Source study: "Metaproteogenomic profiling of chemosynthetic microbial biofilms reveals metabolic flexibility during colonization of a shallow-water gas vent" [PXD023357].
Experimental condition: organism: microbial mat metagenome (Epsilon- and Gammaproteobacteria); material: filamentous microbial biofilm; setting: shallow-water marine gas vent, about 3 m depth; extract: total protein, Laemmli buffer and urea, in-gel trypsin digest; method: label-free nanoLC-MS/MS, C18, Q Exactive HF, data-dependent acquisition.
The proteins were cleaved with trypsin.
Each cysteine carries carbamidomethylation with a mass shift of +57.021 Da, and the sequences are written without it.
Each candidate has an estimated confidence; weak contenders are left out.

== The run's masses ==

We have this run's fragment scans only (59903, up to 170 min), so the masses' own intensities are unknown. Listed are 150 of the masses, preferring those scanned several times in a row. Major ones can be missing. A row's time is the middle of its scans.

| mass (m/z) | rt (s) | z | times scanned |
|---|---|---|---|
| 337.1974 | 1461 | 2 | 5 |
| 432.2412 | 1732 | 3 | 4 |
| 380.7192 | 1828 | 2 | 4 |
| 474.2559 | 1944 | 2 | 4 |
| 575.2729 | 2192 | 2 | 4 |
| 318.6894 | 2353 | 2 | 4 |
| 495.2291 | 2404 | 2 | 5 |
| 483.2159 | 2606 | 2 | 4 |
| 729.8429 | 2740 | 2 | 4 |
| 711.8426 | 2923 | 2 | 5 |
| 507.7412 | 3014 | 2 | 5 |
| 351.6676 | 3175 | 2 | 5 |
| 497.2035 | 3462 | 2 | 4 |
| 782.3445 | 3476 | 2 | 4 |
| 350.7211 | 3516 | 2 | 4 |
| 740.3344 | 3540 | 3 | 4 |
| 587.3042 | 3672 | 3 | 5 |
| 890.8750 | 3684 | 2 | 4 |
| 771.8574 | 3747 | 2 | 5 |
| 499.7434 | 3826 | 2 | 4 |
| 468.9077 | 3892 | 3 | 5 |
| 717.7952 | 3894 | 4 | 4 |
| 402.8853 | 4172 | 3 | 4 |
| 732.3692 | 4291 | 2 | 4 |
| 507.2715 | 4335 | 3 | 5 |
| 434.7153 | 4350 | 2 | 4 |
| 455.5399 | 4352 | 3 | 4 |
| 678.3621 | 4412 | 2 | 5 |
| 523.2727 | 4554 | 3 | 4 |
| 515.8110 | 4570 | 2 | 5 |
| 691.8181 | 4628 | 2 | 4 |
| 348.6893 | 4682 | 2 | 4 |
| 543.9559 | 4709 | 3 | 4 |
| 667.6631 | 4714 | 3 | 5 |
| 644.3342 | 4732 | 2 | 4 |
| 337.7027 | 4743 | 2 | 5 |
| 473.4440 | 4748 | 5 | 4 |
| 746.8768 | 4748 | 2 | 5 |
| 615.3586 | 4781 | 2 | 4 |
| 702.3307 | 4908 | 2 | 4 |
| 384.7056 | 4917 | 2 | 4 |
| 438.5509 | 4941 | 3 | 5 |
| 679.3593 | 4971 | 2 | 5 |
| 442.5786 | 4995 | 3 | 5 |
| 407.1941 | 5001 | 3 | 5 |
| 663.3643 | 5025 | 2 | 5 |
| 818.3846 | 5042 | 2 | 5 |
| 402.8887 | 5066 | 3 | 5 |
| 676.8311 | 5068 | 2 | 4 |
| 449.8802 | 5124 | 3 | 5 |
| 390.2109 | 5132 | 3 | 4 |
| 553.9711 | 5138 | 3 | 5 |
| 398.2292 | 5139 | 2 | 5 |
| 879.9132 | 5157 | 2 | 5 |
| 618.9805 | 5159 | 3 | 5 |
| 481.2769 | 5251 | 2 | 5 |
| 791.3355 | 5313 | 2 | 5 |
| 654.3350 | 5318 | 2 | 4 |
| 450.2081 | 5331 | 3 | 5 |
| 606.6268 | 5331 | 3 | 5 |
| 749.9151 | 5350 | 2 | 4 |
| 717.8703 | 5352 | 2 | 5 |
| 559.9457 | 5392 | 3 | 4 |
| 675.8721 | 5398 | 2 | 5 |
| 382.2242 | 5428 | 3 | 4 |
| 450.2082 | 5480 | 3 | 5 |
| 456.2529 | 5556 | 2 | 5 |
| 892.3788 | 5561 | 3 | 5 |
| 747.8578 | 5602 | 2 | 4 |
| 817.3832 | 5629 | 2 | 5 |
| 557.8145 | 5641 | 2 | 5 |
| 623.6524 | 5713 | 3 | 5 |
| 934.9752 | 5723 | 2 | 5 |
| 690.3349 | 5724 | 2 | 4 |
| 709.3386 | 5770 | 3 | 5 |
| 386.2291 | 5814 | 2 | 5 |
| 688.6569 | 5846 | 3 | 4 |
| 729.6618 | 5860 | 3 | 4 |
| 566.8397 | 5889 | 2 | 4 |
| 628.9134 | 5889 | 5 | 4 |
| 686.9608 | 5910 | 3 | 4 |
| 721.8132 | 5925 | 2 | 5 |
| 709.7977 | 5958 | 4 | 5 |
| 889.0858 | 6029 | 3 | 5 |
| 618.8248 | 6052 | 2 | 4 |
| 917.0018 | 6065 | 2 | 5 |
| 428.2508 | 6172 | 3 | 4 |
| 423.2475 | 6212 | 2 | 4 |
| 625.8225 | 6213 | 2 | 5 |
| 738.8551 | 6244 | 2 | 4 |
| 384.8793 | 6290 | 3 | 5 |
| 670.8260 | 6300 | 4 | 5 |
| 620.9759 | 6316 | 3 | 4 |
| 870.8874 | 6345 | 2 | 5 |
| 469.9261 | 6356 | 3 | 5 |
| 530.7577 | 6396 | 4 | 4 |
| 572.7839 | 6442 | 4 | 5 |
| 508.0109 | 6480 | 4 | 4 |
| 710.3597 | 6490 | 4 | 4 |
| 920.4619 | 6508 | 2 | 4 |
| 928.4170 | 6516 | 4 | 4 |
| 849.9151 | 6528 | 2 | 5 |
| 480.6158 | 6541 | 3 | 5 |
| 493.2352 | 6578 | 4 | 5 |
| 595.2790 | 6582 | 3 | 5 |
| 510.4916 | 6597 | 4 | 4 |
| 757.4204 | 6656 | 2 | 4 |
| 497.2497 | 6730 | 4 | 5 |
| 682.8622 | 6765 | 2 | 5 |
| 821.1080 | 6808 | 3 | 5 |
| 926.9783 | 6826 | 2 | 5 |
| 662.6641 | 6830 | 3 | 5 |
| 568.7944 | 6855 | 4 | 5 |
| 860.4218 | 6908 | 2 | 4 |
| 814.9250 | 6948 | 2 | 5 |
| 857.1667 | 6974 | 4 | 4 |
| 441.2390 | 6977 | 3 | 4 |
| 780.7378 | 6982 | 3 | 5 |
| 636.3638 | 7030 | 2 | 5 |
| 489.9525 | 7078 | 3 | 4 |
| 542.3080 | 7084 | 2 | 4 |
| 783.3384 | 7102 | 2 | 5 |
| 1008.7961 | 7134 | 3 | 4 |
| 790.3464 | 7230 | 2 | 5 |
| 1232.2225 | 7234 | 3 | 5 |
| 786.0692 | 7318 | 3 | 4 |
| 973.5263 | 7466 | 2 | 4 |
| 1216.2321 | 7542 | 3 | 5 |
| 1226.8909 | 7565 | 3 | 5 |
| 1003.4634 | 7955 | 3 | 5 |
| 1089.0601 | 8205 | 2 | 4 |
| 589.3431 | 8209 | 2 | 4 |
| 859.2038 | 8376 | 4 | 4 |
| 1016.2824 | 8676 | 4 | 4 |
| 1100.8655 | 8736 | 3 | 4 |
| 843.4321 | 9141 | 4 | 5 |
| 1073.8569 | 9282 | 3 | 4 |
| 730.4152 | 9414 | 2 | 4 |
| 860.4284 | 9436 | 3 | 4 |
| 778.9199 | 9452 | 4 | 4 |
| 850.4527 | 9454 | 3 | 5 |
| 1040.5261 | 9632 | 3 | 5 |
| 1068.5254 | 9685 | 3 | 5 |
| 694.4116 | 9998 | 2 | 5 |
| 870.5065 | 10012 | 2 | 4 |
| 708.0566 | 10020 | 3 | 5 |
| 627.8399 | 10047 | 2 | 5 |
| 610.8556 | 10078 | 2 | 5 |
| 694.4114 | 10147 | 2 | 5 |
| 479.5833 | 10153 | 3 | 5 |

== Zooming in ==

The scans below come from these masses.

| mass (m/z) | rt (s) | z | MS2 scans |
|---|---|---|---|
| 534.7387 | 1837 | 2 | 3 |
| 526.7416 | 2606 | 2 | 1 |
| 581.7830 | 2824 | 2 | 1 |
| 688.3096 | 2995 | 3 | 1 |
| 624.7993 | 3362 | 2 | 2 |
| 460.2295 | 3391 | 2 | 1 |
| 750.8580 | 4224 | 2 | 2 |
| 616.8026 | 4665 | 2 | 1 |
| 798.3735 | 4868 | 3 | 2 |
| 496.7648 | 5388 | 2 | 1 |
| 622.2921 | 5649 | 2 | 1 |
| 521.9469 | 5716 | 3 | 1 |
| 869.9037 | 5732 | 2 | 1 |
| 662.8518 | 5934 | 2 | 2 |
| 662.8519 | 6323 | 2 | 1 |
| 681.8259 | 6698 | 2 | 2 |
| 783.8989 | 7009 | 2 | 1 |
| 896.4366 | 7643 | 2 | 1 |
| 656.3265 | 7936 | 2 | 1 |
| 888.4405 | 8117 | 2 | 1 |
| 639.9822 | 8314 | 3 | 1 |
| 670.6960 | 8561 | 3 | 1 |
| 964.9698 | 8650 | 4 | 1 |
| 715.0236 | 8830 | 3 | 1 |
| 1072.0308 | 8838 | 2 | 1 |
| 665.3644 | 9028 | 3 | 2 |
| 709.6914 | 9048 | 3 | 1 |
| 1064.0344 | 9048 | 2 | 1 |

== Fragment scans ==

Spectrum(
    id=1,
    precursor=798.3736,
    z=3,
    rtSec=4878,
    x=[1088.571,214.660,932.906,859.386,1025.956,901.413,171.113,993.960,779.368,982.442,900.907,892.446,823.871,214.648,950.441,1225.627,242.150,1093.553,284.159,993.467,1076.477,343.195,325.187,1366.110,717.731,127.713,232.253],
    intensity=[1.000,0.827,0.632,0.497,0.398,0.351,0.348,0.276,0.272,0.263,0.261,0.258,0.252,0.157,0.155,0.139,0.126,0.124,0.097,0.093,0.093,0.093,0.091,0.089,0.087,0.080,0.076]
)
Suggested sequence: LGATSVM(ox)ACCTHPVLSGPAYER
Match confidence: high
Interpreted peaks:
ion	m/z
y10	1088.57
y16 2+	932.91
y15 2+	859.39
y18 2+	1025.96
y16-CH4SO 2+ iso1	901.41
b2	171.11
y18-CH4SO 2+	993.96
y7	779.37
y17 2+	982.44
y16-CH4SO 2+	900.91
y8	892.45
y14 2+	823.87
y17-CH4SO 2+	950.44
y11	1225.63
b3	242.15
y19 2+	1076.48
b4	343.20
b4-H2O	325.19

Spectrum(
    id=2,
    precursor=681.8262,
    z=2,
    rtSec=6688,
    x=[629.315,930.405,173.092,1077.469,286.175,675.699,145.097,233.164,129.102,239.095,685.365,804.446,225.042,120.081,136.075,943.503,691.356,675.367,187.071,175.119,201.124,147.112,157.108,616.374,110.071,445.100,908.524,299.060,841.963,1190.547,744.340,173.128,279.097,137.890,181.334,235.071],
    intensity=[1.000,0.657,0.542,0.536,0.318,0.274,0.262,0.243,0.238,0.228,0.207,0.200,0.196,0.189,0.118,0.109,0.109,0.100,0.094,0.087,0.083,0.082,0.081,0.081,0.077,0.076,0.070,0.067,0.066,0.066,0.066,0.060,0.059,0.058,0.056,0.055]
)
Suggested sequence: TALFGEDPNWGR
Match confidence: high
Interpreted peaks:
ion	m/z
y5	629.32
y8	930.41
b2	173.09
y9	1077.47
b3	286.18
a2	145.10
imm F	120.08
int. GE	187.07
y1	175.12
y1-H2O	157.11
y10	1190.55
y6	744.34

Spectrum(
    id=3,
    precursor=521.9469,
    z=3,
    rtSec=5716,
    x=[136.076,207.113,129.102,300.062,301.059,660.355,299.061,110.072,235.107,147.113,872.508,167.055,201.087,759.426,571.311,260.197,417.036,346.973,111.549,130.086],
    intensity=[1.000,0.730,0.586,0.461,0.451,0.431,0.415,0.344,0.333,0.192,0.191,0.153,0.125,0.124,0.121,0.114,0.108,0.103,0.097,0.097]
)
Suggested sequence: AYVDDKLVAEAELK
Match confidence: fairly high
Interpreted peaks:
ion	m/z
imm Y	136.08
a2	207.11
y1-H2O	129.10
y6	660.36
b2	235.11
y1	147.11
y8	872.51
int. AE	201.09
y7	759.43
y5-H2O	571.31
y2	260.20
y1-NH3	130.09

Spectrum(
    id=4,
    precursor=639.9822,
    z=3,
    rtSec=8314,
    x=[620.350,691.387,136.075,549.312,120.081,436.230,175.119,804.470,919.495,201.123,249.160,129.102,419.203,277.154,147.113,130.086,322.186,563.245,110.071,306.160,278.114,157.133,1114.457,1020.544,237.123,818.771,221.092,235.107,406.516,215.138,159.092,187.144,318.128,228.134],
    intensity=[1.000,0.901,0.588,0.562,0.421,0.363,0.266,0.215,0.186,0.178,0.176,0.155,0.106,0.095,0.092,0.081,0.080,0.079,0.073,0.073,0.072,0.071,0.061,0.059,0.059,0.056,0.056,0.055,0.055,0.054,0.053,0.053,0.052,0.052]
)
Suggested sequence: GDGGYLYATTDLAALNFR
Match confidence: high
Interpreted peaks:
ion	m/z
y5	620.35
y6	691.39
imm Y	136.08
y4	549.31
imm F	120.08
y3	436.23
y1	175.12
y7	804.47
y8	919.50
int. YL-CO	249.16
y3-NH3	419.20
int. YL	277.15
y2	322.19
b6	563.25
int. GGY	278.11
b11	1114.46
y9	1020.54
int. GY	221.09
int. YA	235.11
int. TTD	318.13
int. LN	228.13

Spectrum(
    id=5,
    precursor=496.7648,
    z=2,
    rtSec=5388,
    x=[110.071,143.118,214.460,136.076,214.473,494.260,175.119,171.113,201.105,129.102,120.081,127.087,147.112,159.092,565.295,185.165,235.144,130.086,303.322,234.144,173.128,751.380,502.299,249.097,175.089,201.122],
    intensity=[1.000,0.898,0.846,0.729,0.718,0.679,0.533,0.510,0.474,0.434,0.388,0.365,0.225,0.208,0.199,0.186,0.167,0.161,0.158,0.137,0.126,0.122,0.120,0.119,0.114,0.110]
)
Suggested sequence: no peptide assigned

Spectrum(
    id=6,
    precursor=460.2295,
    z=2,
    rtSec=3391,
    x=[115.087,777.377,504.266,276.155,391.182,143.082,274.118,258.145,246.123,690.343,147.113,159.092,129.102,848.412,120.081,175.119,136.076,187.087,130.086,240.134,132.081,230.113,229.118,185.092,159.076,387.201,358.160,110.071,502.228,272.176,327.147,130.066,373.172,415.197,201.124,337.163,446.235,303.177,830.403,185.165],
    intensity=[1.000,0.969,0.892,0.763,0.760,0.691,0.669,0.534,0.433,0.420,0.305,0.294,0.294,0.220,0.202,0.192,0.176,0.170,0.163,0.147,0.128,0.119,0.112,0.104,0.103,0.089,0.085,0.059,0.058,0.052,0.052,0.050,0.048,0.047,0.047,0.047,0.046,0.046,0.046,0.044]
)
Suggested sequence: AASWIDEK
Match confidence: high
Interpreted peaks:
ion	m/z
a2	115.09
y6	777.38
y4	504.27
y2	276.16
y3	391.18
b2	143.08
int. SW	274.12
y2-H2O	258.15
int. SW-CO	246.12
y5	690.34
y1	147.11
imm W	159.09
y1-H2O	129.10
y7	848.41
y1-NH3	130.09
b3	230.11
int. ID	229.12
int. AS	159.08
int. SWI	387.20
int. IDE	358.16
int. SWID	502.23
y3-H2O	373.17
int. WID	415.20
int. ID-CO	201.12
y5-NH3 2+	337.16
y7-H2O	830.40

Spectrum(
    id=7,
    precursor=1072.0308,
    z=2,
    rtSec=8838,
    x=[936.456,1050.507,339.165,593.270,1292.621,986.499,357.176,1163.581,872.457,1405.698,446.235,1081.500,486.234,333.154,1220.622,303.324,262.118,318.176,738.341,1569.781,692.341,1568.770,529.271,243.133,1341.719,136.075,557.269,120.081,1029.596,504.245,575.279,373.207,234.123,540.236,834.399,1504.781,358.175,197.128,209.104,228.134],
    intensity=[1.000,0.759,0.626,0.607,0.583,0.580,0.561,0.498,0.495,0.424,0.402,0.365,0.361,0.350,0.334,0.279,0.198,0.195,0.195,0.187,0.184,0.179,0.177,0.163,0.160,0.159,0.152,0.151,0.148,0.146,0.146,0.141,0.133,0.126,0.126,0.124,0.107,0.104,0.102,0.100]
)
Suggested sequence: ELNFAYLEINPFVM(ox)QGNK
Match confidence: high
Interpreted peaks:
ion	m/z
y8	936.46
y9	1050.51
b3-H2O	339.17
y5	593.27
y11	1292.62
y9-CH4SO	986.50
b3	357.18
y10	1163.58
y8-CH4SO	872.46
y12	1405.70
y4	446.24
b4-H2O	486.23
int. NFA	333.15
int. NF	262.12
y3	318.18
b6	738.34
y13 iso1	1569.78
y6	692.34
y13	1568.77
y5-CH4SO	529.27
b2	243.13
imm Y	136.08
b5-H2O	557.27
imm F	120.08
b4	504.25
b5	575.28
int. NF-CO	234.12
b7-NH3	834.40
y13-CH4SO	1504.78
int. LN	228.13

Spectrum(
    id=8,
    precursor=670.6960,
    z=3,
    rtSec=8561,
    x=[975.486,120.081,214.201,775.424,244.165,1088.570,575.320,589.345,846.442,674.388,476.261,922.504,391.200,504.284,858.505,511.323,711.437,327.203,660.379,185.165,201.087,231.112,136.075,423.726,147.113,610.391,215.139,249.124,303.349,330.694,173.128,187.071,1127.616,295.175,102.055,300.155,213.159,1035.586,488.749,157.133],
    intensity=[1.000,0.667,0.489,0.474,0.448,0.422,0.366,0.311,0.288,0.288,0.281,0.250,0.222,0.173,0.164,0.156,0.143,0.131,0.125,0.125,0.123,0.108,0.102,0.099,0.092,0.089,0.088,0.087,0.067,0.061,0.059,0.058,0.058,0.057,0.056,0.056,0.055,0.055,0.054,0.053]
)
Suggested sequence: HGPIALADAELFTVALM(ox)PK
Match confidence: high
Interpreted peaks:
ion	m/z
b10	975.49
imm F	120.08
y2	244.17
b11	1088.57
y5	575.32
b6	589.35
b9	846.44
y6	674.39
b5	476.26
y8	922.50
y3	391.20
y4	504.28
y8-CH4SO	858.51
y5-CH4SO	511.32
y7-CH4SO	711.44
y3-CH4SO	327.20
b7	660.38
int. AE	201.09
int. FT-H2O	231.11
b9 2+	423.73
y1	147.11
y6-CH4SO	610.39
int. FT	249.12
b7 2+	330.69
int. AD	187.07
b6 2+	295.18
imm E	102.06
int. LAD	300.16
y9	1035.59

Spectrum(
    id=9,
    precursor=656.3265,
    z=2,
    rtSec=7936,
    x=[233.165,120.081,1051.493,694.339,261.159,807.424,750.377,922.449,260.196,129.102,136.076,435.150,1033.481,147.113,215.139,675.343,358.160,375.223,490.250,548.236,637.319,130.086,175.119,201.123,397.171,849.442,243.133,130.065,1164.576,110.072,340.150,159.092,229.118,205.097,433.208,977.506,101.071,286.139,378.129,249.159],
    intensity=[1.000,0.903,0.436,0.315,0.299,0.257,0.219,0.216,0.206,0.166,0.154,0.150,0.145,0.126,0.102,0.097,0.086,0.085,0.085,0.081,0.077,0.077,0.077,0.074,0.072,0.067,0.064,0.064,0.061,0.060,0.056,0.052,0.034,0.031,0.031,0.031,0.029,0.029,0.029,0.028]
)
Suggested sequence: FLEDLGFDDIK
Match confidence: high
Interpreted peaks:
ion	m/z
a2	233.17
imm F	120.08
y9	1051.49
y6	694.34
b2	261.16
y7	807.42
y8	922.45
y2	260.20
y1-H2O	129.10
int. GFDD	435.15
y9-H2O	1033.48
y1	147.11
int. LE-CO	215.14
int. LED	358.16
y3	375.22
y4	490.25
y5	637.32
y1-NH3	130.09
int. DL-CO	201.12
int. LE	243.13
y10	1164.58
int. LED-H2O	340.15
int. DL	229.12
int. GF	205.10
int. DLGF	433.21
int. DLG	286.14
int. FDD	378.13

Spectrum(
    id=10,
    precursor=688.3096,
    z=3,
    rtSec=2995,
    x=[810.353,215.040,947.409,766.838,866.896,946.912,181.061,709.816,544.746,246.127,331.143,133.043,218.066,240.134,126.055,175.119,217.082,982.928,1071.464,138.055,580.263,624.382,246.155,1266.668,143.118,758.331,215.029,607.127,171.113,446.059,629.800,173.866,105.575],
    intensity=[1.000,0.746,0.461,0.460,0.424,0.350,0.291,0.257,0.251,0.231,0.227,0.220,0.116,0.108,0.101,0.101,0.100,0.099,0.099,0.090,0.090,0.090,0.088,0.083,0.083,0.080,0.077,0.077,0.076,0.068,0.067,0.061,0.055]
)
Suggested sequence: VACISNCVAPCNRGEEAR
Match confidence: high
Interpreted peaks:
ion	m/z
y14 2+	810.35
y16 2+ iso1	947.41
y13 2+	766.84
y15 2+	866.90
y16 2+	946.91
y12 2+	709.82
y9 2+	544.75
b3	331.14
imm C(cam)	133.04
y1	175.12
y9-NH3	1071.46
y10 2+	580.26
y2	246.16
a2	143.12
y13-NH3 2+	758.33
b2	171.11
y11 2+	629.80

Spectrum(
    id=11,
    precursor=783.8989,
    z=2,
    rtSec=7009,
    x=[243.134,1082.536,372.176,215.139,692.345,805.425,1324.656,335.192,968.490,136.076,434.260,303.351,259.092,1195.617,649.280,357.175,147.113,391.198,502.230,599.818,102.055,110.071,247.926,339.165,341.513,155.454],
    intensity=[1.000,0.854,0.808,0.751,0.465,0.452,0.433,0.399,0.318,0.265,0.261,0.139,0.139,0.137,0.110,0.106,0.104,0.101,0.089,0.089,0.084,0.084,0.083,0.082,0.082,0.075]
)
Suggested sequence: IEEINYIEEVSTK
Match confidence: high
Interpreted peaks:
ion	m/z
b2	243.13
y9	1082.54
b3	372.18
a2	215.14
y6	692.35
y7	805.43
y11	1324.66
y3	335.19
y8	968.49
imm Y	136.08
y4	434.26
int. EE	259.09
y10	1195.62
int. EIN	357.18
y1	147.11
int. INY	391.20
imm E	102.06
int. EIN-H2O	339.17

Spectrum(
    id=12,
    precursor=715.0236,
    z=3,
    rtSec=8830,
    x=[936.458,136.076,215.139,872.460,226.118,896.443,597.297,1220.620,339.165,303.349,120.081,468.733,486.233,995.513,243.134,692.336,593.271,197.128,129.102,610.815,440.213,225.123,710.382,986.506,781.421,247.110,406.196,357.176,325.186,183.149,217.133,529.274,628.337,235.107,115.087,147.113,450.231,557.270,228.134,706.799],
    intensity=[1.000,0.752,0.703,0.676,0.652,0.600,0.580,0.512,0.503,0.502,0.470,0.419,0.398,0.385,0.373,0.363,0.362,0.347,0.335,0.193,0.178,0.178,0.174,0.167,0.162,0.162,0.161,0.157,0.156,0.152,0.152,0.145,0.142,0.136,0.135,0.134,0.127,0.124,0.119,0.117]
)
The same neutral mass as scan 7, at another charge and at about the same time. Recurring here: that scan's b2, b3, y5, y6 and y8.
Suggested sequence: ELNFAYLEINPFVM(ox)QGNK
Match confidence: fairly high
Interpreted peaks:
ion	m/z
y8	936.46
imm Y	136.08
a2	215.14
y8-CH4SO	872.46
b3-H2O	339.17
imm F	120.08
y8 2+	468.73
b4-H2O	486.23
b2	243.13
y6	692.34
y5	593.27
y1-H2O	129.10
b2-H2O	225.12
y9-CH4SO	986.51
int. VM(ox)	247.11
int. YLE	406.20
b3	357.18
int. INP	325.19
y5-CH4SO	529.27
y6-CH4SO	628.34
int. AY	235.11
y1	147.11
b5-H2O	557.27
int. LN	228.13

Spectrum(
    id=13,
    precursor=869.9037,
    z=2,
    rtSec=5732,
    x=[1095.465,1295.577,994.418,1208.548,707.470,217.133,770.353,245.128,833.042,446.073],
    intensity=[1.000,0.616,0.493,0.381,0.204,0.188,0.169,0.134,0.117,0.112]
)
Suggested sequence: GAAPFSITGQCNAMGTR
Match confidence: fairly high
Interpreted peaks:
ion	m/z
y10	1095.47
y12	1295.58
y9	994.42
y11	1208.55
int. PF-CO	217.13
y14 2+	770.35
int. PF	245.13

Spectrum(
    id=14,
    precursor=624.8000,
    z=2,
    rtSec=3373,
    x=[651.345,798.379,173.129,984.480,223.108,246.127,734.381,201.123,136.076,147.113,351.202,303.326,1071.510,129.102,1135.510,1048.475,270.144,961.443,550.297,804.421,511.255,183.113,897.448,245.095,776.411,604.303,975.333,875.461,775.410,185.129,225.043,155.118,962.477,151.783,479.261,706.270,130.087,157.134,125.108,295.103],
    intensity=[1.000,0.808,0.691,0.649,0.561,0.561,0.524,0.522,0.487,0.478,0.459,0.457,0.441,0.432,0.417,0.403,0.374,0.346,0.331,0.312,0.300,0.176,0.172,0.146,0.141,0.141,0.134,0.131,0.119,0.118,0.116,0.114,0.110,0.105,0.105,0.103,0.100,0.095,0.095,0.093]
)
Suggested sequence: LSSYM(ox)TAQGFK
Match confidence: high
Interpreted peaks:
ion	m/z
y6	651.35
y7	798.38
a2	173.13
y9-CH4SO	984.48
y7-CH4SO	734.38
b2	201.12
imm Y	136.08
y1	147.11
y3	351.20
y10-CH4SO	1071.51
y1-H2O	129.10
y10	1135.51
y9	1048.48
b3-H2O	270.14
y8	961.44
y5	550.30
b2-H2O	183.11
y8-CH4SO	897.45
y4	479.26
y1-NH3	130.09

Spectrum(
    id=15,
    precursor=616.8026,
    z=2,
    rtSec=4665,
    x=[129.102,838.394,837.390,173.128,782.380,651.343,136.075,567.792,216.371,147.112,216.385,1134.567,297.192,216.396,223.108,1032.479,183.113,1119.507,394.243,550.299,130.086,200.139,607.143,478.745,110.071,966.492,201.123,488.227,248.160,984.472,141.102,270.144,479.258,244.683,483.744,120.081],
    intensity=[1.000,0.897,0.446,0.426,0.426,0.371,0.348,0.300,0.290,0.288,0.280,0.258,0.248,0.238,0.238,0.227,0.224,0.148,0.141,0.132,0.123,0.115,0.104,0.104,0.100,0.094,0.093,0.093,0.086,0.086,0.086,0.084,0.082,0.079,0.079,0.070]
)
Against scan 14, this peptide measures about 15.99 Da lighter. Recurring here: that scan's b2, y1, y4, y5 and y6. Moved by the same mass: scan 14's y7 to 782.38, y9 to 1032.48, y10 to 1119.51.
Suggested sequence: LSSYMTAQGFK
Match confidence: high
Interpreted peaks:
ion	m/z
y1-H2O	129.10
a2	173.13
y7	782.38
y6	651.34
imm Y	136.08
y1	147.11
y9	1032.48
b2-H2O	183.11
y10	1119.51
y5	550.30
y1-NH3	130.09
b2	201.12
b3-H2O	270.14
y4	479.26
imm F	120.08

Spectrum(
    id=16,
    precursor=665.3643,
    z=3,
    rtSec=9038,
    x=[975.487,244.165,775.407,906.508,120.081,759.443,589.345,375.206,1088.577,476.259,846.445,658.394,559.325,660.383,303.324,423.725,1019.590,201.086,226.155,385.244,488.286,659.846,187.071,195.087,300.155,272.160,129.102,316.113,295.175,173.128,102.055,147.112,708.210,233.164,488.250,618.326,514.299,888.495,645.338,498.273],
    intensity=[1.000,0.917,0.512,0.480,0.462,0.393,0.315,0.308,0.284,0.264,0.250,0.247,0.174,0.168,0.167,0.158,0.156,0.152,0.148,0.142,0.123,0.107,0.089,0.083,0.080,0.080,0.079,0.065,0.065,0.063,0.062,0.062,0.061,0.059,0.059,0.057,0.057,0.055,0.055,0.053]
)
Relative to scan 8, the neutral mass is about 16.00 Da lighter. Recurring here: that scan's b6 2+, b7, b9, b9 2+, b10, b11, y1 and y2. Shifted by that mass: scan 8's y3 to 375.21, y4 to 488.29, y5 to 559.33, y6 to 658.39, y8 to 906.51.
Suggested sequence: HGPIALADAELFTVALMPK
Match confidence: high
Interpreted peaks:
ion	m/z
b10	975.49
y2	244.17
b8	775.41
y8	906.51
imm F	120.08
y7	759.44
b6	589.35
y3	375.21
b11	1088.58
b5	476.26
b9	846.45
y6	658.39
y5	559.33
b7	660.38
b9 2+	423.73
y9	1019.59
int. AE	201.09
y2-H2O	226.16
int. TVAL	385.24
y4	488.29
b13-H2O 2+	659.85
int. AD	187.07
b2	195.09
int. LAD	300.16
int. TVA	272.16
y1-H2O	129.10
int. DAE	316.11
b6 2+	295.18
imm E	102.06
y1	147.11
b10 2+	488.25
b12 2+	618.33
y8-H2O	888.50

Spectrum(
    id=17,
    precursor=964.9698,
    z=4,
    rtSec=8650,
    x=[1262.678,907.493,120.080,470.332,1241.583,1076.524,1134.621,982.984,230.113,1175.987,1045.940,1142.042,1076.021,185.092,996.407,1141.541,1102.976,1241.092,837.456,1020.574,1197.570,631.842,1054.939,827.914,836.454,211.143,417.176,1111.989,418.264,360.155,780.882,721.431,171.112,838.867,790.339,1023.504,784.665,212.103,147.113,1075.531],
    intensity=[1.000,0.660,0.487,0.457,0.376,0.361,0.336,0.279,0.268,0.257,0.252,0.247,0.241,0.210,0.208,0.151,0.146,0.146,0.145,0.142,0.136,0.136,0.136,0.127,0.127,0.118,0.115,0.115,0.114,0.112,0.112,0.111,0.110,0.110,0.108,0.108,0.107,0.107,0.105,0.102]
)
Suggested sequence: QTFGSDGPPASYEDFSHADVIM(ox)LIGANIADNHPILK
Match confidence: fairly high
Interpreted peaks:
ion	m/z
y12	1262.68
y8	907.49
imm F	120.08
y4	470.33
y10	1134.62
b2	230.11
b22-H2O 2+	1175.99
b20-H2O 2+	1045.94
b19-H2O 2+	996.41
b21-NH3 2+	1102.98
y9	1020.57
y12 2+	631.84
b20 2+	1054.94
y7	836.45
int. PI	211.14
b4-NH3	417.18
b3-NH3	360.16
y6	721.43
int. IG	171.11
b8	790.34
b2-H2O	212.10
y1	147.11

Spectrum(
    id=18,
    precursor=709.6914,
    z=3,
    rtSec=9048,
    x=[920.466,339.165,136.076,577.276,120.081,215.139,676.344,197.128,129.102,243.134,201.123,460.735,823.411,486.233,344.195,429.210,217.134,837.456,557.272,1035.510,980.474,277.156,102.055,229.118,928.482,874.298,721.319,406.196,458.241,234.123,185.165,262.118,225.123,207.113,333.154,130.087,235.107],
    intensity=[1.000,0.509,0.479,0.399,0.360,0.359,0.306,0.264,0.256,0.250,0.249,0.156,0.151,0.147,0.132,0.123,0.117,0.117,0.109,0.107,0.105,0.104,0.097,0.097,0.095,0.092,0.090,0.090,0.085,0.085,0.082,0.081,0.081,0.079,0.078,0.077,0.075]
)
Compared with scan 7, this peptide measures about 15.99 Da lighter. The peaks in common include that scan's b2. Shifted by that mass: that scan's y5 to 577.28, y6 to 676.34, y8 to 920.47.
Suggested sequence: ELNFAYLEINPFVMQGNK
Match confidence: fairly high
Interpreted peaks:
ion	m/z
y8	920.47
b3-H2O	339.17
imm Y	136.08
y5	577.28
imm F	120.08
a2	215.14
y6	676.34
y1-H2O	129.10
b2	243.13
y8 2+	460.74
y7	823.41
b4-H2O	486.23
int. PFV	344.20
y4-NH3	429.21
b5-H2O	557.27
b8	980.47
int. YL	277.16
a1	102.06
b6-NH3	721.32
int. YLE	406.20
int. NPFV	458.24
int. NF-CO	234.12
int. NF	262.12
b2-H2O	225.12
int. AY-CO	207.11
int. NFA	333.15
y1-NH3	130.09
int. AY	235.11

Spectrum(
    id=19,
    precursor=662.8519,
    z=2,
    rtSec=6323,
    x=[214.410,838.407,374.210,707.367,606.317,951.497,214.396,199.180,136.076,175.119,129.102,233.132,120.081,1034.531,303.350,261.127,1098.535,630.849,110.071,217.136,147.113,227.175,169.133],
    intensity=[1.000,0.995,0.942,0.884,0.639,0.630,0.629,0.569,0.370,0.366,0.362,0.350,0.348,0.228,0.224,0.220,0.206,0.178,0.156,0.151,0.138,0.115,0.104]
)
Suggested sequence: LIM(ox)LMTGSSSIR
Match confidence: high
Interpreted peaks:
ion	m/z
y8	838.41
b3	374.21
y7	707.37
y6	606.32
y9	951.50
a2	199.18
y1	175.12
int. IM(ox)-CO	233.13
y10-CH4SO	1034.53
int. IM(ox)	261.13
y10	1098.54
prec-CH4SO 2+	630.85
b2	227.18

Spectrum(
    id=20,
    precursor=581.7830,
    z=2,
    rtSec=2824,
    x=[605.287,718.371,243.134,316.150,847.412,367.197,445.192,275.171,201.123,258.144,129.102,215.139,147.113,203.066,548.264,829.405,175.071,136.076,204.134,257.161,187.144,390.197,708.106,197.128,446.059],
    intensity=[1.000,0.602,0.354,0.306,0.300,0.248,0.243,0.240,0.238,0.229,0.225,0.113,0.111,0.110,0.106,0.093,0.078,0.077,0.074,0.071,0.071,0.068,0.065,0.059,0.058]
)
Suggested sequence: SDIEIGGTDQK
Match confidence: high
Interpreted peaks:
ion	m/z
y6	605.29
y7	718.37
int. IE	243.13
b3	316.15
y8	847.41
b4	445.19
y2	275.17
y2-NH3	258.14
y1-H2O	129.10
int. IE-CO	215.14
y1	147.11
b2	203.07
y5	548.26
y8-H2O	829.41
a2	175.07
y2-H2O	257.16
y3	390.20

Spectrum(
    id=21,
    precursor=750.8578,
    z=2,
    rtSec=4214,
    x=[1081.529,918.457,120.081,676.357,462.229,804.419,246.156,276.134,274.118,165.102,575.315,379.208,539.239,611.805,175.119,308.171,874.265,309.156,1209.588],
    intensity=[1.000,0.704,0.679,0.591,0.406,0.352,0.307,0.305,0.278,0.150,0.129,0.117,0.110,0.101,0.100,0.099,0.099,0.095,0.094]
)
Suggested sequence: GSFQYNQTLSEAR
Match confidence: high
Interpreted peaks:
ion	m/z
y9	1081.53
y8	918.46
imm F	120.08
y6	676.36
y4	462.23
y7	804.42
y2	246.16
int. FQ	276.13
b3-H2O	274.12
y5	575.32
y1	175.12
y10	1209.59

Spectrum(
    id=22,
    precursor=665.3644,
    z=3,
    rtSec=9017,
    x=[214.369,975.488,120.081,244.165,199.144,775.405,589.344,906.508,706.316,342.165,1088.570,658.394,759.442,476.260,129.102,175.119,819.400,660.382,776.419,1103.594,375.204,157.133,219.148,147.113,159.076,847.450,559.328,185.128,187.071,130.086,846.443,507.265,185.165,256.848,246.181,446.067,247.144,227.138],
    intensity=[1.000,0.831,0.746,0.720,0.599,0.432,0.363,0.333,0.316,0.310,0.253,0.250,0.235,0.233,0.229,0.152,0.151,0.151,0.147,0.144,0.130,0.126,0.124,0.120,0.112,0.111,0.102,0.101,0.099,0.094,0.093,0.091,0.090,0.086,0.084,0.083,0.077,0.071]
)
The same precursor as scan 16 and at about the same time. Shared peaks include scan 16's b11, y1, y2, y3, y5, y6, y7 and y8.
Suggested sequence: HGPIALADAELFTVALMPK
Match confidence: high
Interpreted peaks:
ion	m/z
b10	975.49
imm F	120.08
y2	244.17
b8	775.41
b6	589.34
y8	906.51
b11	1088.57
y6	658.39
y7	759.44
b5	476.26
y1-H2O	129.10
b7	660.38
y3	375.20
int. IA-CO	157.13
y1	147.11
int. AD-CO	159.08
y5	559.33
int. IA	185.13
int. AD	187.07
y1-NH3	130.09
b9	846.44
y2-NH3	227.14

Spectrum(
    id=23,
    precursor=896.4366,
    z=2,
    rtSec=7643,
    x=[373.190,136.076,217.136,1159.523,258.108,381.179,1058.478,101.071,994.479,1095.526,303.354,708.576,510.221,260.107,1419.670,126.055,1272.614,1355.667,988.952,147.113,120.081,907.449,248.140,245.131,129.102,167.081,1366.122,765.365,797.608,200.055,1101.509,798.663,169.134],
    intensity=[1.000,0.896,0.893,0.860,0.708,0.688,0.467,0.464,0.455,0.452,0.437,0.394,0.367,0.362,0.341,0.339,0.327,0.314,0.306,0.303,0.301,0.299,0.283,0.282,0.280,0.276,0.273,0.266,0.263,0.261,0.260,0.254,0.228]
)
Suggested sequence: LMQFLTSNAYIESM(ox)K
Match confidence: high
Interpreted peaks:
ion	m/z
b3	373.19
imm Y	136.08
a2	217.14
y10	1159.52
y3	381.18
y9	1058.48
imm Q	101.07
y9-CH4SO	994.48
y10-CH4SO	1095.53
y4	510.22
int. MQ	260.11
y12	1419.67
y11	1272.61
y1	147.11
imm F	120.08
y8-CH4SO	907.45
b2	245.13
y1-H2O	129.10
y13-H2O 2+	765.37

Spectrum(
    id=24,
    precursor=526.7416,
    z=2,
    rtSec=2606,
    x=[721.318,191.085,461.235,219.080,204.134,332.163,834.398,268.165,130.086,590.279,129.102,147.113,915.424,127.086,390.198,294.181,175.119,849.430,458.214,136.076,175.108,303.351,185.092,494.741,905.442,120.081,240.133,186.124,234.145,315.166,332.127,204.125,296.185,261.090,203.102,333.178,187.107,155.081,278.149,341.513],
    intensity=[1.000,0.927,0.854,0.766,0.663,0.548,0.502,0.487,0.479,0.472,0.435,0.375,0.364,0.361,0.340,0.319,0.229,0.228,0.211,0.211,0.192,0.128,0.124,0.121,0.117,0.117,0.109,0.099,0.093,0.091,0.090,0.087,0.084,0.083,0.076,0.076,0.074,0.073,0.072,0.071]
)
Suggested sequence: M(ox)ALMEAGEGK
Match confidence: high
Interpreted peaks:
ion	m/z
y7	721.32
a2	191.09
y5	461.24
b2	219.08
y2	204.13
b3	332.16
y8	834.40
b3-CH4SO	268.17
y1-NH3	130.09
y6	590.28
y1-H2O	129.10
y1	147.11
y4	390.20
prec-CH4SO 2+	494.74
y9	905.44
y2-H2O	186.12
y3-H2O	315.17
int. MEA	332.13
int. ME	261.09
y3	333.18
y2-NH3	187.11
b2-CH4SO	155.08

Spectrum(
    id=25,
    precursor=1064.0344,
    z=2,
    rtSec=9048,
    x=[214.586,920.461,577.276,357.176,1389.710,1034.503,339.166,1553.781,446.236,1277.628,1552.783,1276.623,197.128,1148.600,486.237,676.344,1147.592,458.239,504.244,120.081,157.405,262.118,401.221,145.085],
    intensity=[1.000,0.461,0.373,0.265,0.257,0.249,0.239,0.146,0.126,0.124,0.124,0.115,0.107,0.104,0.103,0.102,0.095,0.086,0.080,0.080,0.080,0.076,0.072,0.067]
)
Same neutral mass as scan 18, in a different charge state and at about the same time. Recurring here: that scan's y5, y6 and y8.
Suggested sequence: ELNFAYLEINPFVMQGNK
Match confidence: high
Interpreted peaks:
ion	m/z
y8	920.46
y5	577.28
b3	357.18
y12	1389.71
y9	1034.50
b3-H2O	339.17
y13 iso1	1553.78
y4	446.24
y11 iso1	1277.63
y13	1552.78
y11	1276.62
y10 iso1	1148.60
b4-H2O	486.24
y6	676.34
y10	1147.59
int. NPFV	458.24
b4	504.24
imm F	120.08
int. NF	262.12

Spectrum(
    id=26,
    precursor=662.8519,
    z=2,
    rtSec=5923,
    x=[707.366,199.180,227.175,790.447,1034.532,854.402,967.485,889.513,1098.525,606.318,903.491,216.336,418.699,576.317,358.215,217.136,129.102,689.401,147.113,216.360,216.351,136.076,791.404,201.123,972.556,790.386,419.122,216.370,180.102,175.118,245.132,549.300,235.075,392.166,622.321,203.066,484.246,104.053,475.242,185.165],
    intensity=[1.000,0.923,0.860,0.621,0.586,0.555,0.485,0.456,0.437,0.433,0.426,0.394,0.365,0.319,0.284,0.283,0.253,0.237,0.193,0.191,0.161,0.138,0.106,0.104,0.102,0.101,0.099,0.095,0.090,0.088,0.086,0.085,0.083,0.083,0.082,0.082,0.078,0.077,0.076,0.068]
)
Same precursor as scan 19, but 7 min earlier. A modification may sit on another residue here, which would move the fragments between the two sites. Shared peaks include scan 19's b2, y1, y6, y7 and y10.
Suggested sequence: LIMLM(ox)TGSSSIR
Match confidence: high
Interpreted peaks:
ion	m/z
y7	707.37
a2	199.18
b2	227.18
y10-CH4SO	1034.53
y8	854.40
y9	967.49
y10	1098.53
y6	606.32
y9-CH4SO	903.49
y8-H2O 2+	418.70
b3	358.22
int. IM-CO	217.14
int. SI	201.12
y1	175.12
int. IM	245.13
y5	549.30
int. MLM(ox)	392.17
y9 2+	484.25
imm M	104.05
y9-H2O 2+	475.24

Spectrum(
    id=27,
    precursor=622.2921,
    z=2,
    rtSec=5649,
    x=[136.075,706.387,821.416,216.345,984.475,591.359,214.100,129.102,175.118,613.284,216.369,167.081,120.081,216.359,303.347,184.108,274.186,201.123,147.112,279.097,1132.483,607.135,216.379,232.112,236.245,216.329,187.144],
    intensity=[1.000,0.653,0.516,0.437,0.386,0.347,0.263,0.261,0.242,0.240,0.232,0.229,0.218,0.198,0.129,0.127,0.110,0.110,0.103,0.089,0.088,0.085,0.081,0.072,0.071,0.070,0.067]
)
Suggested sequence: QMYDN(deam)GFIVR
Match confidence: high
Interpreted peaks:
ion	m/z
imm Y	136.08
y6	706.39
y7	821.42
y8	984.48
y5	591.36
y1	175.12
prec-H2O 2+	613.28
imm F	120.08
y2	274.19
int. YD	279.10
a2	232.11

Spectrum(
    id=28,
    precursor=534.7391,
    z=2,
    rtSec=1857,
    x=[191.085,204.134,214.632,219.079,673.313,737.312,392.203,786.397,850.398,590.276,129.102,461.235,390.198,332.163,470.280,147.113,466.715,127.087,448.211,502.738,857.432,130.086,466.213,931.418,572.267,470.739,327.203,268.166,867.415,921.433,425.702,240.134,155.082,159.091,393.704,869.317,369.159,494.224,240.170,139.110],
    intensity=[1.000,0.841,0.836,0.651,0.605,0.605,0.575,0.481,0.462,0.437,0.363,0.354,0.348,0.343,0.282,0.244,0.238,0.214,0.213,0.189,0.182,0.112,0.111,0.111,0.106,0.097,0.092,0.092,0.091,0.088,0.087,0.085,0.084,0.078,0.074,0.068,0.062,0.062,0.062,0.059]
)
Relative to scan 24, the neutral mass is about 16.00 Da heavier. Shared peaks include that scan's b2, b3, y1, y2, y4, y5 and y6. Shifted by that mass: scan 24's y7 to 737.31, y8 to 850.40, y9 to 921.43.
Suggested sequence: M(ox)ALM(ox)EAGEGK
Match confidence: high
Interpreted peaks:
ion	m/z
a2	191.09
y2	204.13
b2	219.08
y7-CH4SO	673.31
y7	737.31
y8-CH4SO	786.40
y8	850.40
y6	590.28
y1-H2O	129.10
y5	461.24
y4	390.20
b3	332.16
y1	147.11
prec-CH4SO 2+	502.74
y9-CH4SO	857.43
y1-NH3	130.09
y6-H2O	572.27
b3-CH4SO	268.17
y9	921.43
y8 2+	425.70
b2-CH4SO	155.08
y8-CH4SO 2+	393.70
y7 2+	369.16

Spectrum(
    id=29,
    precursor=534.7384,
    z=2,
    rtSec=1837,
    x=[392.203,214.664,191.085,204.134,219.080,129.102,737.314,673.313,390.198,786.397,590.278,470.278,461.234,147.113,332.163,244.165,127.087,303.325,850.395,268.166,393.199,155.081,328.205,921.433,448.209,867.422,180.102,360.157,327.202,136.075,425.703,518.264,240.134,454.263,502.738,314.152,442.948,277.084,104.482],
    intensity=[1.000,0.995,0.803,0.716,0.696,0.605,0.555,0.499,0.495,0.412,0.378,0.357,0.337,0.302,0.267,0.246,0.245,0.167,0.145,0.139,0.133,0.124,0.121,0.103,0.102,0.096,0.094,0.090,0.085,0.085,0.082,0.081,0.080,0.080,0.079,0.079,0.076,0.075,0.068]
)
Same precursor as scan 28 and at about the same time. The peaks in common include scan 28's y2, y4, y5, y6, y7, y8, y8 2+ and y9.
Suggested sequence: M(ox)ALM(ox)EAGEGK
Match confidence: high
Interpreted peaks:
ion	m/z
a2	191.09
y2	204.13
b2	219.08
y1-H2O	129.10
y7	737.31
y7-CH4SO	673.31
y4	390.20
y8-CH4SO	786.40
y6	590.28
y5	461.23
y1	147.11
b3	332.16
y8	850.40
b3-CH4SO	268.17
b2-CH4SO	155.08
y9	921.43
y7-H2O 2+	360.16
y8 2+	425.70
prec-CH4SO 2+	502.74
b3-H2O	314.15
int. M(ox)E	277.08

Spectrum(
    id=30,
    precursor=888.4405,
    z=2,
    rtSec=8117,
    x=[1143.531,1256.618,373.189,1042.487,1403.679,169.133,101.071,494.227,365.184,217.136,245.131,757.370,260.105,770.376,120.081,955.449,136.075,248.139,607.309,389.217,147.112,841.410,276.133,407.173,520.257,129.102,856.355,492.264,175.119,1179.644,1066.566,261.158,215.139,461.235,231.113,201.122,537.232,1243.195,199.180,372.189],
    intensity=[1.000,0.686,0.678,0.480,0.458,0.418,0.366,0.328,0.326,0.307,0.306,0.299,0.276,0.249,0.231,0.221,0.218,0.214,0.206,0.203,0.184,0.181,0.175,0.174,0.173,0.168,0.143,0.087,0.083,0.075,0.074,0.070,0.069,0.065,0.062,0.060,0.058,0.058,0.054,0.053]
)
Compared with scan 23, this peptide measures about 15.99 Da lighter. Shared peaks include that scan's b2, b3 and y1. Moved by the same mass: that scan's y3 to 365.18, y4 to 494.23, y9 to 1042.49, y10 to 1143.53, y11 to 1256.62.
Suggested sequence: LMQFLTSNAYIESMK
Match confidence: high
Interpreted peaks:
ion	m/z
y10	1143.53
y11	1256.62
b3	373.19
y9	1042.49
y12	1403.68
imm Q	101.07
y4	494.23
y3	365.18
a2	217.14
b2	245.13
y13-H2O 2+	757.37
int. MQ	260.11
y6	770.38
imm F	120.08
y8	955.45
imm Y	136.08
int. QF-CO	248.14
y5	607.31
int. QFL	389.22
y1	147.11
y7	841.41
int. QF	276.13
int. MQF	407.17
b4	520.26
y1-H2O	129.10
a4	492.26
int. FL	261.16
int. LT	215.14

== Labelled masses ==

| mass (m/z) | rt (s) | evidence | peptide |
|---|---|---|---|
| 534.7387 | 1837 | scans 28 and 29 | M(ox)ALM(ox)EAGEGK |
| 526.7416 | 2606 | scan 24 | M(ox)ALMEAGEGK |
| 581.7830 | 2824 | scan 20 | SDIEIGGTDQK |
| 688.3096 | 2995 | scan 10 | VACISNCVAPCNRGEEAR |
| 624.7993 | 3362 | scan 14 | LSSYM(ox)TAQGFK |
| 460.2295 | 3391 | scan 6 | AASWIDEK |
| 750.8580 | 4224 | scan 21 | GSFQYNQTLSEAR |
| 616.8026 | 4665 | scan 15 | LSSYMTAQGFK |
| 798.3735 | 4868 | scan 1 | LGATSVM(ox)ACCTHPVLSGPAYER |
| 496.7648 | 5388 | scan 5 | unassigned |
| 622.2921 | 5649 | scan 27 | QMYDN(deam)GFIVR |
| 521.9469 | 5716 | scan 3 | AYVDDKLVAEAELK |
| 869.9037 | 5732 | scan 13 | GAAPFSITGQCNAMGTR |
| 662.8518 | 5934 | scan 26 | LIMLM(ox)TGSSSIR |
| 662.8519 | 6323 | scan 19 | LIM(ox)LMTGSSSIR |
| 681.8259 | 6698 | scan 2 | TALFGEDPNWGR |
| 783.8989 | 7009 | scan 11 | IEEINYIEEVSTK |
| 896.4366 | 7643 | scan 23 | LMQFLTSNAYIESM(ox)K |
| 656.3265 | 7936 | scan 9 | FLEDLGFDDIK |
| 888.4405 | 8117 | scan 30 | LMQFLTSNAYIESMK |
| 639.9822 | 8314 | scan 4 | GDGGYLYATTDLAALNFR |
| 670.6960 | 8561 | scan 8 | HGPIALADAELFTVALM(ox)PK |
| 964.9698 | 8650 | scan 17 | QTFGSDGPPASYEDFSHADVIM(ox)LIGANIADNHPILK |
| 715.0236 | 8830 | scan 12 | ELNFAYLEINPFVM(ox)QGNK |
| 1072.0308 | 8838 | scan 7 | ELNFAYLEINPFVM(ox)QGNK |
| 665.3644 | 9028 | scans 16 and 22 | HGPIALADAELFTVALMPK |
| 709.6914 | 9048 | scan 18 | ELNFAYLEINPFVMQGNK |
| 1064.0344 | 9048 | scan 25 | ELNFAYLEINPFVMQGNK |